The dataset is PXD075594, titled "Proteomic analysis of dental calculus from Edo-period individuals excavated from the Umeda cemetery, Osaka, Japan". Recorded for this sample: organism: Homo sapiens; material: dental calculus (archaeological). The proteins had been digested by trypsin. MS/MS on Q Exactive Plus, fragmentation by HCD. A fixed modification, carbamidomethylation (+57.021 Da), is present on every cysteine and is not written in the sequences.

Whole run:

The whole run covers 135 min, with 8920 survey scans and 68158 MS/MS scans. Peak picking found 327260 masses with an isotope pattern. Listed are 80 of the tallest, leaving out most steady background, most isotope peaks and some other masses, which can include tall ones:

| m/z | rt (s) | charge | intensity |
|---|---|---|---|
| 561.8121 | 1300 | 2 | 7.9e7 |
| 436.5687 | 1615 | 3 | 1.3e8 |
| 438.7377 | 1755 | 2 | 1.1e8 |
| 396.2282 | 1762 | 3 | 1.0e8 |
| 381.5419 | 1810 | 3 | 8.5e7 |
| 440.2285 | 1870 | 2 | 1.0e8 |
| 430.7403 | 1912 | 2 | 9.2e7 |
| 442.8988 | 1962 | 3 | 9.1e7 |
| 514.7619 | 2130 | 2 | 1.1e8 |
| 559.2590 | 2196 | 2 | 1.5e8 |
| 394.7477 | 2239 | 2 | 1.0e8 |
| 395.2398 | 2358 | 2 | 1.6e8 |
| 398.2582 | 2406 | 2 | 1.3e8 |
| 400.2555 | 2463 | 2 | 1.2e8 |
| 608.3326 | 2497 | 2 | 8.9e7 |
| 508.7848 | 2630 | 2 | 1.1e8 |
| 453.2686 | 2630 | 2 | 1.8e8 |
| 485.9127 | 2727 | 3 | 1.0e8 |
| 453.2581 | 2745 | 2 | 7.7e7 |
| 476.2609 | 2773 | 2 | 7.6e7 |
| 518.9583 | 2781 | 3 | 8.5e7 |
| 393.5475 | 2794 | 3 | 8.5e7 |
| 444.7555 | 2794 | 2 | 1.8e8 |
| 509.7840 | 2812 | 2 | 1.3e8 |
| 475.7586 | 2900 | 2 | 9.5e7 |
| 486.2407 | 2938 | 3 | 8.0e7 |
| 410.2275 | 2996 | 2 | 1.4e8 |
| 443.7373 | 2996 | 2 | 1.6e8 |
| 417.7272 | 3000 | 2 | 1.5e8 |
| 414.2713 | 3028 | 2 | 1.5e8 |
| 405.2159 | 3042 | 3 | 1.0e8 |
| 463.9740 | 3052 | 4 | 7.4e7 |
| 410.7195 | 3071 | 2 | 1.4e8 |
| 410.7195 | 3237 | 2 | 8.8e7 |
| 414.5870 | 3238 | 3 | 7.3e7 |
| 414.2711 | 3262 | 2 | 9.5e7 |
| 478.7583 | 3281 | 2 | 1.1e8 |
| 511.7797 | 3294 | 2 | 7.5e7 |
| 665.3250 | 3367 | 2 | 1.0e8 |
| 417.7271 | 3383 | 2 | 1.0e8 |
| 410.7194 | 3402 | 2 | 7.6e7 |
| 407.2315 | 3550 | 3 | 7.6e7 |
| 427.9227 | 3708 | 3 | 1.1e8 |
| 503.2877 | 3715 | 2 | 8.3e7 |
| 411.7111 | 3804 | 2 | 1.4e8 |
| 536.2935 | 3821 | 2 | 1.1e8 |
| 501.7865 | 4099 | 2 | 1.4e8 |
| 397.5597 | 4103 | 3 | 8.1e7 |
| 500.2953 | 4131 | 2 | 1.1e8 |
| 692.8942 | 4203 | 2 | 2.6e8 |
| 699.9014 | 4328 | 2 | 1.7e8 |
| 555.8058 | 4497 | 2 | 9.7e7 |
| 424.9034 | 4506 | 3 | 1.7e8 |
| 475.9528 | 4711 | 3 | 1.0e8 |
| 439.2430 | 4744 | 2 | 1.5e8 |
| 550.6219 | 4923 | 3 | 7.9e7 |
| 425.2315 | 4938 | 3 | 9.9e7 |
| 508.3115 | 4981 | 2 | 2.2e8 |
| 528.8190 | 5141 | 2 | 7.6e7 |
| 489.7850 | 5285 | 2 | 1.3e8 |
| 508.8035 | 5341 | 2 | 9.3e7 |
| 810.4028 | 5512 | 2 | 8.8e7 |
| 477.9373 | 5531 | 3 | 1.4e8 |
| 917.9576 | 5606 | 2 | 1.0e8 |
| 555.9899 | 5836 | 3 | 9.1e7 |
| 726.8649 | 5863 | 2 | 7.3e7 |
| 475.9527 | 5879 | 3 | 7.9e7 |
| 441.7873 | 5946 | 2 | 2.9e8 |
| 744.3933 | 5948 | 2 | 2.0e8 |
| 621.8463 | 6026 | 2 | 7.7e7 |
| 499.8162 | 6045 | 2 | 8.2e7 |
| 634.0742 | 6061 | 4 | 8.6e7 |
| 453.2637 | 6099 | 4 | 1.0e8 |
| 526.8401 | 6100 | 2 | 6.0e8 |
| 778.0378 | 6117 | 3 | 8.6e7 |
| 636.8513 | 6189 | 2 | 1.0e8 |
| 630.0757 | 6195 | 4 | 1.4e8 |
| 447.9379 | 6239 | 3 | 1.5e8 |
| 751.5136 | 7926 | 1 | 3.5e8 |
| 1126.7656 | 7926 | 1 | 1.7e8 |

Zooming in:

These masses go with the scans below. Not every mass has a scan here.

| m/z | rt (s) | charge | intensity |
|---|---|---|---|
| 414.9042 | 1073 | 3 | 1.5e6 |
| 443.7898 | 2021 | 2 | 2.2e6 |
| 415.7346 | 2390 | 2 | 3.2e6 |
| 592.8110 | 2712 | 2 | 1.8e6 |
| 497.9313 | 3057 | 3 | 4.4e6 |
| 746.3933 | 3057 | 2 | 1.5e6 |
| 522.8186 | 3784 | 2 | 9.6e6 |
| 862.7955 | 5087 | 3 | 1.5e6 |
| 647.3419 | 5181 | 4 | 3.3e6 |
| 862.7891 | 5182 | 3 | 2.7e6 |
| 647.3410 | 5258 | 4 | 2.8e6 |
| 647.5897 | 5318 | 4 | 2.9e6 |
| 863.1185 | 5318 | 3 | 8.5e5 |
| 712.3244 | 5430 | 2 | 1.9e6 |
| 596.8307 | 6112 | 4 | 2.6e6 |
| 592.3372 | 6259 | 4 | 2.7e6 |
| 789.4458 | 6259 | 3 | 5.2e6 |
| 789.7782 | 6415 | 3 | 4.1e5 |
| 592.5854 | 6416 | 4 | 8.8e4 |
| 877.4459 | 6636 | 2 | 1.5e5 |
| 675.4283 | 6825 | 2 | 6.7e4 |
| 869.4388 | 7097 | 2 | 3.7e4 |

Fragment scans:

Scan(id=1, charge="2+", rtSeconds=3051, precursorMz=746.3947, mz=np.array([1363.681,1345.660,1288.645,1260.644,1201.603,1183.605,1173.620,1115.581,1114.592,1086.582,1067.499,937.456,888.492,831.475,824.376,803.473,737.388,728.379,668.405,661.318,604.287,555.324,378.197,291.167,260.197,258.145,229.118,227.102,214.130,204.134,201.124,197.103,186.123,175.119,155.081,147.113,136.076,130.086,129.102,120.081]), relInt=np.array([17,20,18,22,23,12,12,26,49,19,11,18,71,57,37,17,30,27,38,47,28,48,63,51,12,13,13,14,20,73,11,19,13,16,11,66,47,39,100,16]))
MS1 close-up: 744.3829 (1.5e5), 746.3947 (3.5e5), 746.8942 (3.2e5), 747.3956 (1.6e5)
Ranking:
1) GRIVEIYGPESSGK, probability 0.99
Peak assignments:
- 147.113: y1
- 204.134: y2
- 291.167: y3
- 378.197: y4
- 604.287: y6
- 661.318: y7
- 824.376: y8
- 937.456: y9
- 214.130: b2
- 555.324: b5
- 668.405: b6
- 831.475: b7
- 888.492: b8
- 1114.592: b10
- 1201.603: b11
- 1288.645: b12
- 1345.660: b13
- 129.102: y1-H2O
- 130.086: y1-NH3
- 186.123: y2-H2O
- 1260.644: y12-H2O
- 197.103: b2-NH3
- 1183.605: b11-H2O
- 803.473: a7
- 1173.620: a11
- 737.388: prec-H2O++
- 155.081: internal GP
- 201.124: internal VE-CO
- 227.102: internal PE
- 229.118: internal VE
- 136.076: Y immonium

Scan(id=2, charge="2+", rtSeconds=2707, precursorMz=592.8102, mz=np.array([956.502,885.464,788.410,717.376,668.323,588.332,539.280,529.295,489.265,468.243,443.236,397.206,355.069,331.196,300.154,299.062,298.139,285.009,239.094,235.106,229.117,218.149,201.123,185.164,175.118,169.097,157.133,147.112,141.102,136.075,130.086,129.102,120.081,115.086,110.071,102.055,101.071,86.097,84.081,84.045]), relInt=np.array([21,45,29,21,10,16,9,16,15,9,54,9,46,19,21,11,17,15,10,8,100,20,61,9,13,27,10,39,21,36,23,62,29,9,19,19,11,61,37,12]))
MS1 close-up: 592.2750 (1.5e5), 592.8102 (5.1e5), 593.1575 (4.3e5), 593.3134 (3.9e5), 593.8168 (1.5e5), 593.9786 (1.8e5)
Ranking:
1) VEAPAEVAAEAK, probability 0.99
Peak assignments:
- 147.112: y1
- 218.149: y2
- 489.265: y5
- 588.332: y6
- 717.376: y7
- 788.410: y8
- 885.464: y9
- 443.236: y9++
- 956.502: y10
- 229.117: b2
- 300.154: b3
- 397.206: b4
- 468.243: b5
- 129.102: y1-H2O
- 130.086: y1-NH3
- 201.123: a2
- 141.102: internal AP-CO
- 169.097: internal AP
- 298.139: internal EAP
- 539.280: internal PAEVAA
- 84.045: E-H2O immonium
- 84.081: K-NH3 immonium
- 102.055: E immonium

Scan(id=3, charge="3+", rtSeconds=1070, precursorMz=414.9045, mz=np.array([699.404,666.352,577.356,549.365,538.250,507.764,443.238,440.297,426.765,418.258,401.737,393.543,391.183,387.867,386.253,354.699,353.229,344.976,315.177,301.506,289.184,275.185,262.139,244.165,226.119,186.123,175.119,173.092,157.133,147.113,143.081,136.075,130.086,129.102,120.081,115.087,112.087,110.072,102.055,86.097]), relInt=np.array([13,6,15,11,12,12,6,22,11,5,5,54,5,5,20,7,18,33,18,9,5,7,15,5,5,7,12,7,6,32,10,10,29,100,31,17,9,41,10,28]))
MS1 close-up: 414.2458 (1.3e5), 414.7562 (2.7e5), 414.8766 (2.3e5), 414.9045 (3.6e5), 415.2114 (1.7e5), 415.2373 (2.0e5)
Ranking:
1) RLIGHKFEDK, probability 0.99
Peak assignments:
- 147.113: y1
- 262.139: y2
- 391.183: y3
- 538.250: y4
- 666.352: y5
- 440.297: b4
- 577.356: b5
- 289.184: b5++
- 353.229: b6++
- 426.765: b7++
- 129.102: y1-H2O
- 130.086: y1-NH3
- 549.365: a5
- 86.097: L/I immonium
- 102.055: E immonium
- 110.072: H immonium
- 112.087: R-NH3 immonium
- 120.081: F immonium

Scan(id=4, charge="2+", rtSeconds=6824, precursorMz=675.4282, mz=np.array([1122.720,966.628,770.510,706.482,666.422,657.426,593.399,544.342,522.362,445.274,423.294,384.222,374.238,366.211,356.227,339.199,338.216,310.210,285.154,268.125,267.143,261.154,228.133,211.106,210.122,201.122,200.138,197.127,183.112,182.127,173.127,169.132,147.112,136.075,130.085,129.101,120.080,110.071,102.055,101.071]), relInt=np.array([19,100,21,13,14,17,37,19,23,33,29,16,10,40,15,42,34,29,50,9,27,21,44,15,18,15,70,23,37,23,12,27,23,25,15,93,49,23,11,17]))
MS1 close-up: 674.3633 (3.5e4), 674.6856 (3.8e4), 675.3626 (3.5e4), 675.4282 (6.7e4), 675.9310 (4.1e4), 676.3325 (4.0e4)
Ranking:
1) QVGVPVLLVALNK, probability 0.99
Peak assignments:
- 147.112: y1
- 261.154: y2
- 374.238: y3
- 445.274: y4
- 544.342: y5
- 657.426: y6
- 770.510: y7
- 966.628: y9
- 1122.720: y11
- 228.133: b2
- 285.154: b3
- 384.222: b4
- 129.101: y1-H2O
- 130.085: y1-NH3
- 356.227: y3-H2O
- 210.122: b2-H2O
- 211.106: b2-NH3
- 267.143: b3-H2O
- 268.125: b3-NH3
- 366.211: b4-H2O
- 101.071: a1
- 200.138: a2
- 666.422: prec-H2O++
- 169.132: internal VP-CO
- 197.127: internal VP
- 310.210: internal PVL
- 423.294: internal PVLL
- 522.362: internal PVLLV
- 593.399: internal PVLLVA

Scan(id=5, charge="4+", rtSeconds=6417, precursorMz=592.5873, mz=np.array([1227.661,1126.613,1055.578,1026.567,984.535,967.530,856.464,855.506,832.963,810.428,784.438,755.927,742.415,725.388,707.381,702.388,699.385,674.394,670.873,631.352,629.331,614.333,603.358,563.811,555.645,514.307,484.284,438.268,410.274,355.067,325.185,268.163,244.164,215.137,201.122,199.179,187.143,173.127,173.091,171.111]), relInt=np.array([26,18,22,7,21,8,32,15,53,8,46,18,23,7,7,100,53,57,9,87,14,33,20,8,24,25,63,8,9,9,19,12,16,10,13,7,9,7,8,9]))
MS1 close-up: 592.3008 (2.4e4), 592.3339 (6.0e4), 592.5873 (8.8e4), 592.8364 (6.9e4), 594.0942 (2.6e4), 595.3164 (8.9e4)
Ranking:
1) RVVEFAPGLGITAAEILDRNPK picked at isotope +1, probability 0.99
Peak assignments:
- 244.164: y2
- 514.307: y4
- 629.331: y5
- 742.415: y6
- 855.506: y7
- 984.535: y8
- 1055.578: y9
- 1126.613: y10
- 563.811: y10++
- 1227.661: y11
- 614.333: y11++
- 670.873: y12++
- 699.385: y13++
- 755.927: y14++
- 784.438: y15++
- 832.963: y16++
- 555.645: y16+++
- 484.284: b4
- 631.352: b5
- 702.388: b6
- 856.464: b8
- 1026.567: b10
- 725.388: y6-NH3
- 603.358: a5
- 674.394: a6
- 171.111: internal GL
- 173.091: internal TA
- 187.143: internal IT-CO
- 215.137: internal IT
- 268.163: internal PGL
- 325.185: internal PGLG
- 438.268: internal PGLGI

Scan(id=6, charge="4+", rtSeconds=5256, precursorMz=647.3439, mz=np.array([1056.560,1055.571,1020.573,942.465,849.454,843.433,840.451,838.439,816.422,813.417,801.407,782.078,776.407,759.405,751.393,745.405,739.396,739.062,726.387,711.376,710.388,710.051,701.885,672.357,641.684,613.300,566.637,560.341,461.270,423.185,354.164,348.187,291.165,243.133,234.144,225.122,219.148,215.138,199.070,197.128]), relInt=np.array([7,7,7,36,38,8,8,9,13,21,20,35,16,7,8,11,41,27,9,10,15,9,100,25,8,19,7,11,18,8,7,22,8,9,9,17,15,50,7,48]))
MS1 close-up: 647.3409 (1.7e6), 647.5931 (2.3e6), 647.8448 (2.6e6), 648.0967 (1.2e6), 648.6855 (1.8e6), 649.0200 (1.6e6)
Ranking:
1) EIESLGRAVNDPERPYTVVLGGSK, probability 0.99
Peak assignments:
- 234.144: y2
- 291.165: y3
- 348.187: y4
- 461.270: y5
- 560.341: y6
- 1020.573: y10
- 701.885: y13++
- 759.405: y14++
- 816.422: y15++
- 672.357: y19+++
- 710.051: y20+++
- 739.062: y21+++
- 782.078: y22+++
- 243.133: b2
- 1055.571: y20-H2O++
- 225.122: b2-H2O
- 354.164: b3-H2O
- 838.439: b8-H2O
- 215.138: a2
- 710.388: y20+++ 13C
- 739.396: y21+++ 13C

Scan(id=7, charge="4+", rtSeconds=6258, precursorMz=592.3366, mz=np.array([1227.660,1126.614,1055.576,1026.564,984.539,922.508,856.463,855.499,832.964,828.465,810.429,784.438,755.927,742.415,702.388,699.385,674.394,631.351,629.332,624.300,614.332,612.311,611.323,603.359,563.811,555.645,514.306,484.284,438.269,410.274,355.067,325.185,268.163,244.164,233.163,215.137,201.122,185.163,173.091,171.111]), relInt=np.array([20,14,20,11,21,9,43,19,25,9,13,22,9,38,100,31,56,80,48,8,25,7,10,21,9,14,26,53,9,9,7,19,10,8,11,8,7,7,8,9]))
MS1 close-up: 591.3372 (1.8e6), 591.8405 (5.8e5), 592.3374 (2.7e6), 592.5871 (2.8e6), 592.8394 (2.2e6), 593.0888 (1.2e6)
Ranking:
1) RVVEFAPGLGITAAEILDRNPK, probability 0.99
Peak assignments:
- 244.164: y2
- 514.306: y4
- 629.332: y5
- 742.415: y6
- 855.499: y7
- 984.539: y8
- 1055.576: y9
- 1126.614: y10
- 563.811: y10++
- 1227.660: y11
- 614.332: y11++
- 699.385: y13++
- 755.927: y14++
- 784.438: y15++
- 832.964: y16++
- 555.645: y16+++
- 484.284: b4
- 631.351: b5
- 702.388: b6
- 856.463: b8
- 1026.564: b10
- 611.323: y5-H2O
- 612.311: y5-NH3
- 603.359: a5
- 674.394: a6
- 828.465: a8
- 171.111: internal GL
- 173.091: internal TA
- 215.137: internal IT
- 268.163: internal PGL
- 325.185: internal PGLG
- 438.269: internal PGLGI

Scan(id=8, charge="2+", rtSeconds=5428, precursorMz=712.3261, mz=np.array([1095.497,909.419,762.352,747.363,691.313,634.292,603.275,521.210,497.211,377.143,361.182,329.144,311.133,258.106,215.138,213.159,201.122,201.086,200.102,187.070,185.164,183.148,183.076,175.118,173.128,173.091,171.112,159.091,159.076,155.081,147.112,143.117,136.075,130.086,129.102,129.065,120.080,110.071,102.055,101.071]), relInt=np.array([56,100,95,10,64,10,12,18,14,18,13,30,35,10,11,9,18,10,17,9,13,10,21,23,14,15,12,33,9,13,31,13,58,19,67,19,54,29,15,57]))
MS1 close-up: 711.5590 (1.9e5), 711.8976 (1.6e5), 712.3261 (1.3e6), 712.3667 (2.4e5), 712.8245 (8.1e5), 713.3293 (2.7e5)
Ranking: no peptide assigned

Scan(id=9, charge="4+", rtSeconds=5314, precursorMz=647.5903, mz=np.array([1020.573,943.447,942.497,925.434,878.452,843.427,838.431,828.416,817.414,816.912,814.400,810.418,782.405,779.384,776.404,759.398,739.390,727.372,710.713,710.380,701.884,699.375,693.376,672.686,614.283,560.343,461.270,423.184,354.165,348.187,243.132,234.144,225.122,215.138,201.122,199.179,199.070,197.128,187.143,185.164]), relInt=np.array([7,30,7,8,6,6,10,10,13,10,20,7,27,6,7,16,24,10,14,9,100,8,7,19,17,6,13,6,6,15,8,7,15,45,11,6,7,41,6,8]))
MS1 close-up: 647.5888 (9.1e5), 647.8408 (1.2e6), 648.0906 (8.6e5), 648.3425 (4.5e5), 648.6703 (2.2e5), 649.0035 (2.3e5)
Relative to scan 6, this peptide measures about 0.99 Da heavier. Shared peaks include that scan's b2, y2, y4, y5, y6, y10, y13++ and y14++. Shifted by that mass, divided by the ion's charge: scan 6's y15++ to 816.912, y19+++ to 672.686, y20+++ to 710.380, y21+++ to 739.390, y22+++ to 782.405.
Ranking:
1) EIESLGRAVN[+0.9840]DPERPYTVVLGGSK, probability 0.98
Peak assignments:
- 234.144: y2
- 348.187: y4
- 461.270: y5
- 560.343: y6
- 1020.573: y10
- 701.884: y13++
- 759.398: y14++
- 816.912: y15++
- 672.686: y19+++
- 710.380: y20+++
- 739.390: y21+++
- 782.405: y22+++
- 243.132: b2
- 693.376: y13-NH3++
- 225.122: b2-H2O
- 354.165: b3-H2O
- 838.431: b8-H2O
- 215.138: a2
- 201.122: internal SL
- 710.713: y20+++ 13C
- 817.414: y15++ 13C

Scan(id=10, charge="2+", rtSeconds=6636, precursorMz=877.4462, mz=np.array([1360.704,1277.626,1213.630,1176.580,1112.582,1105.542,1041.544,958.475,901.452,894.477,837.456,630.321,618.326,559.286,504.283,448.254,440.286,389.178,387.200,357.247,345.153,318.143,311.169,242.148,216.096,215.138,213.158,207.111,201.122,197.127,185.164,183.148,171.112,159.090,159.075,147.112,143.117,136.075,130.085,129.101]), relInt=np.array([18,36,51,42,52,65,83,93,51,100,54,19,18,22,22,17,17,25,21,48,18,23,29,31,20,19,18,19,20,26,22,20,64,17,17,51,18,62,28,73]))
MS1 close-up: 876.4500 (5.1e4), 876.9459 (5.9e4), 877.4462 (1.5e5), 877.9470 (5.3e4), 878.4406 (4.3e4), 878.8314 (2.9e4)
Ranking:
1) LGASFTAFGPWNM[+15.9949]PLK picked at isotope +1, probability 0.99
Peak assignments:
- 147.112: y1
- 357.247: y3
- 504.283: y4
- 618.326: y5
- 901.452: y7
- 958.475: y8
- 1105.542: y9
- 1176.580: y10
- 1277.626: y11
- 171.112: b2
- 242.148: b3
- 129.101: y1-H2O
- 130.085: y1-NH3
- 440.286: y4-CH4SO
- 837.456: y7-CH4SO
- 894.477: y8-CH4SO
- 1041.544: y9-CH4SO
- 1112.582: y10-CH4SO
- 1213.630: y11-CH4SO
- 1360.704: y12-CH4SO
- 311.169: b4-H2O
- 559.286: b6-H2O
- 630.321: b7-H2O
- 143.117: a2
- 159.075: internal AS
- 216.096: internal GAS
- 159.090: W immonium

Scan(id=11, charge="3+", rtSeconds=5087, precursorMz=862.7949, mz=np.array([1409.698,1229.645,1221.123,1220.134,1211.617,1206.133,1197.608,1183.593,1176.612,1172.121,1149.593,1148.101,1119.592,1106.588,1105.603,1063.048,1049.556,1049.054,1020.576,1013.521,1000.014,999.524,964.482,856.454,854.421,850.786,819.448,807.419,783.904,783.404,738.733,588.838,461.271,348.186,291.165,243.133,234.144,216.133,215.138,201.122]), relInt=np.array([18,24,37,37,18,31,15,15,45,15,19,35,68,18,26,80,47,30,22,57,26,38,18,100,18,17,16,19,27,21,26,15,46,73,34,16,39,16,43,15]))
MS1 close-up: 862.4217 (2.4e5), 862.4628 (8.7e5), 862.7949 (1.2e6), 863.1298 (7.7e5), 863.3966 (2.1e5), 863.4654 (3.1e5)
Ranking:
1) EIESLGRAVNNPERPYTVVLGGSK picked at isotope +1, probability 0.90
Peak assignments:
- 234.144: y2
- 291.165: y3
- 348.186: y4
- 461.271: y5
- 1020.576: y10
- 588.838: y11++
- 738.733: y21+++
- 1172.121: y22++
- 819.448: y23+++
- 243.133: b2
- 856.454: b8
- 1183.593: b11
- 1409.698: b13
- 783.404: b14++
- 1013.521: b18++
- 1063.048: b19++
- 1119.592: b20++
- 1148.101: b21++
- 1176.612: b22++
- 1220.134: b23++
- 216.133: y2-H2O
- 807.419: y15-NH3++
- 1211.617: b23-NH3++
- 215.138: a2
- 201.122: internal SL
- 783.904: b14++ 13C

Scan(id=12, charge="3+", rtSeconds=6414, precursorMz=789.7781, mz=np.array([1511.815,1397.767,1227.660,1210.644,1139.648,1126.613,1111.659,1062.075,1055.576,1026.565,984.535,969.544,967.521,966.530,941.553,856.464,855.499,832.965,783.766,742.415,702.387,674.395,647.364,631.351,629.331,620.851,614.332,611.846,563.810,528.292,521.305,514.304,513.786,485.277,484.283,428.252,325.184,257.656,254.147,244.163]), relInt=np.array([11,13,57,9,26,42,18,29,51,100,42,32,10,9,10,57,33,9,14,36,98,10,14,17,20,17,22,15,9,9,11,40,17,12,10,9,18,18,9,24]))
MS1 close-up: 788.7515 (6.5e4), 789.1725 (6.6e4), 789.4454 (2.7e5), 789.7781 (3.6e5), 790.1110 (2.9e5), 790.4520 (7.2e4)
Ranking:
1) RVVEFAPGLGITAAEILDRNPK picked at isotope +1, probability 0.99
Peak assignments:
- 244.163: y2
- 514.304: y4
- 257.656: y4++
- 629.331: y5
- 742.415: y6
- 855.499: y7
- 428.252: y7++
- 984.535: y8
- 1055.576: y9
- 528.292: y9++
- 1126.613: y10
- 563.810: y10++
- 1227.660: y11
- 614.332: y11++
- 1397.767: y13
- 832.965: y16++
- 484.283: b4
- 631.351: b5
- 702.387: b6
- 856.464: b8
- 969.544: b9
- 485.277: b9++
- 1026.565: b10
- 513.786: b10++
- 1139.648: b11
- 620.851: b12++
- 1511.815: b15
- 1062.075: b20++
- 966.530: y8-H2O
- 967.521: y8-NH3
- 1210.644: y11-NH3
- 611.846: b12-H2O++
- 647.364: b13-H2O++
- 674.395: a6
- 941.553: a9
- 1111.659: a11
- 783.766: prec-NH3+++
- 325.184: internal PGLG

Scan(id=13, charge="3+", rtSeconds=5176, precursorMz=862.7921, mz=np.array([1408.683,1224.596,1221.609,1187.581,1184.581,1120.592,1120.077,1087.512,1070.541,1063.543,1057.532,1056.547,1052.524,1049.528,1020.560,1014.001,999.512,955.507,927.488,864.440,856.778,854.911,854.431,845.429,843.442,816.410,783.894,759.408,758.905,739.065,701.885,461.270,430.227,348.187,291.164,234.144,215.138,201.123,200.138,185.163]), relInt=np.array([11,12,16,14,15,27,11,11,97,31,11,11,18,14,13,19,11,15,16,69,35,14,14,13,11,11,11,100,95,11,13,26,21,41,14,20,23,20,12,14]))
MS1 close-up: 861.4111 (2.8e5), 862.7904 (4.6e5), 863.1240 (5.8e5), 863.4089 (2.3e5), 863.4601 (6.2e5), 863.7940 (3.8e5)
The same neutral mass as scan 6, at another charge. Recurring here: scan 6's y3, y4, y5, y10, y13++, y14++, y15++ and y21+++.
Ranking:
1) EIESLGRAVNDPERPYTVVLGGSK, probability 0.90
Peak assignments:
- 234.144: y2
- 291.164: y3
- 348.187: y4
- 461.270: y5
- 1020.560: y10
- 701.885: y13++
- 759.408: y14++
- 816.410: y15++
- 739.065: y21+++
- 955.507: b9
- 1184.581: b11
- 783.894: b14++
- 1014.001: b18++
- 1063.543: b19++
- 1120.077: b20++
- 999.512: y19-NH3++
- 1052.524: b10-NH3
- 215.138: a2
- 856.778: prec-H2O+++
- 201.123: internal SL

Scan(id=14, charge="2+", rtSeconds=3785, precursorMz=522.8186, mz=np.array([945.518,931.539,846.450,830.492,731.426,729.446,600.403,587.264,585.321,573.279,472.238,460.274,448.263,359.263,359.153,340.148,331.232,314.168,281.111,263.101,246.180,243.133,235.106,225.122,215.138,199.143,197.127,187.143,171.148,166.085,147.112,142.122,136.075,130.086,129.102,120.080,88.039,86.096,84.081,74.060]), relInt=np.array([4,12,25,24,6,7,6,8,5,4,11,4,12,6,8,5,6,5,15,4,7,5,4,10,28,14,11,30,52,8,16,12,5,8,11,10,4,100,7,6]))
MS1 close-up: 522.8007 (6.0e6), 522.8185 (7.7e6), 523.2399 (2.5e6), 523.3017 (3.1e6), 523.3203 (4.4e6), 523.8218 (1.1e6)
Ranking:
1) ITTEQLIVK, probability 0.99
Peak assignments:
- 147.112: y1
- 246.180: y2
- 359.263: y3
- 600.403: y5
- 729.446: y6
- 830.492: y7
- 931.539: y8
- 215.138: b2
- 573.279: b5
- 129.102: y1-H2O
- 130.086: y1-NH3
- 197.127: b2-H2O
- 187.143: a2
- 359.153: internal TEQ
- 472.238: internal TEQL
- 74.060: T immonium
- 84.081: K-NH3 immonium
- 86.096: L/I immonium

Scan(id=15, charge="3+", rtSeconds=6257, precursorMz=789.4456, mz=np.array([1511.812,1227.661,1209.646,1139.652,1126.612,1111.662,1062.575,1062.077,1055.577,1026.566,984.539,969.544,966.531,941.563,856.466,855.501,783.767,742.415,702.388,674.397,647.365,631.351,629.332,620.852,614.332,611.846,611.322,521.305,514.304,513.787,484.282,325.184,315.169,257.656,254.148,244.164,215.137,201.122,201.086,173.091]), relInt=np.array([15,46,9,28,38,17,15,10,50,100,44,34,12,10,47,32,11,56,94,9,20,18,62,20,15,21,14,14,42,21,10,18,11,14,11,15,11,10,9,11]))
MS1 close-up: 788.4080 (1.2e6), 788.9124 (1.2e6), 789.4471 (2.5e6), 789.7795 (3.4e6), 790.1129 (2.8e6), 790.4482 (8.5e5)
The same neutral mass as scan 7, in a different charge state and at about the same time. Shared peaks include scan 7's y5, y6, y7, y8, y9, y10, y11 and y11++.
Ranking:
1) RVVEFAPGLGITAAEILDRNPK, probability 0.99
Peak assignments:
- 244.164: y2
- 514.304: y4
- 257.656: y4++
- 629.332: y5
- 315.169: y5++
- 742.415: y6
- 855.501: y7
- 984.539: y8
- 1055.577: y9
- 1126.612: y10
- 1227.661: y11
- 614.332: y11++
- 484.282: b4
- 631.351: b5
- 702.388: b6
- 856.466: b8
- 969.544: b9
- 1026.566: b10
- 513.787: b10++
- 1139.652: b11
- 620.852: b12++
- 1511.812: b15
- 1062.077: b20++
- 611.322: y5-H2O
- 966.531: y8-H2O
- 1209.646: y11-H2O
- 611.846: b12-H2O++
- 647.365: b13-H2O++
- 674.397: a6
- 783.767: prec-NH3+++
- 173.091: internal TA
- 201.086: internal AE
- 215.137: internal IT
- 325.184: internal PGLG
- 1062.575: b20++ 13C

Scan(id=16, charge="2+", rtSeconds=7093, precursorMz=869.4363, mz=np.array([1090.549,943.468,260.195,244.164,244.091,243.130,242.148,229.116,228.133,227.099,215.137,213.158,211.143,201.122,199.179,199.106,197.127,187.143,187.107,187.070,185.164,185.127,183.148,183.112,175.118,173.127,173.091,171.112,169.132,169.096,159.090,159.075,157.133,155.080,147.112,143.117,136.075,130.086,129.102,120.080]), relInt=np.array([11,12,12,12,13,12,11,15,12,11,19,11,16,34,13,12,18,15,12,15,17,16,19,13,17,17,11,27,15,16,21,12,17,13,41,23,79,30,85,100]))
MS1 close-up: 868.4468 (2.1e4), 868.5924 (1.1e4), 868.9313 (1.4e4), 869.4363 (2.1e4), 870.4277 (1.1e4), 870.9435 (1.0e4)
Ranking:
1) LGASFTAFGPWN[+0.9840]MPLK, probability 0.65
Peak assignments:
- 147.112: y1
- 260.195: y2
- 943.468: y8
- 171.112: b2
- 242.148: b3
- 129.102: y1-H2O
- 130.086: y1-NH3
- 143.117: a2
- 120.080: F immonium
- 159.090: W immonium

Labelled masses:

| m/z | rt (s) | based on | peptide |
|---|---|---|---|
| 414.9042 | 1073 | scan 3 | RLIGHKFEDK |
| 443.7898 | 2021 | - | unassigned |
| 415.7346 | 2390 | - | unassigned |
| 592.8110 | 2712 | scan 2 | VEAPAEVAAEAK |
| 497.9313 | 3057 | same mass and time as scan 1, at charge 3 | GRIVEIYGPESSGK |
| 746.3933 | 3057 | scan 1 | GRIVEIYGPESSGK |
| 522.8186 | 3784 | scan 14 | ITTEQLIVK |
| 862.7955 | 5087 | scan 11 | EIESLGRAVNNPERPYTVVLGGSK picked at isotope +1 |
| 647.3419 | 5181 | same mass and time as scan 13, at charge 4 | EIESLGRAVNDPERPYTVVLGGSK |
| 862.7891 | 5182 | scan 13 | EIESLGRAVNDPERPYTVVLGGSK |
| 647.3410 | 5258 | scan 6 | EIESLGRAVNDPERPYTVVLGGSK |
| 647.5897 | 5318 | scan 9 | EIESLGRAVN[+0.9840]DPERPYTVVLGGSK |
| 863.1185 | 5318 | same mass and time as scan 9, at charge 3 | EIESLGRAVN[+0.9840]DPERPYTVVLGGSK |
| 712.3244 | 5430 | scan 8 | unassigned |
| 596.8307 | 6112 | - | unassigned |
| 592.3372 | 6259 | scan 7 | RVVEFAPGLGITAAEILDRNPK |
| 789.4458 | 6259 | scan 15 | RVVEFAPGLGITAAEILDRNPK |
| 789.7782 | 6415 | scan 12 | RVVEFAPGLGITAAEILDRNPK picked at isotope +1 |
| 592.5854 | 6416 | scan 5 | RVVEFAPGLGITAAEILDRNPK picked at isotope +1 |
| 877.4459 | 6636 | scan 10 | LGASFTAFGPWNM[+15.9949]PLK picked at isotope +1 |
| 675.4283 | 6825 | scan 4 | QVGVPVLLVALNK |
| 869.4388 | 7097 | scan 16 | LGASFTAFGPWN[+0.9840]MPLK (uncertain) |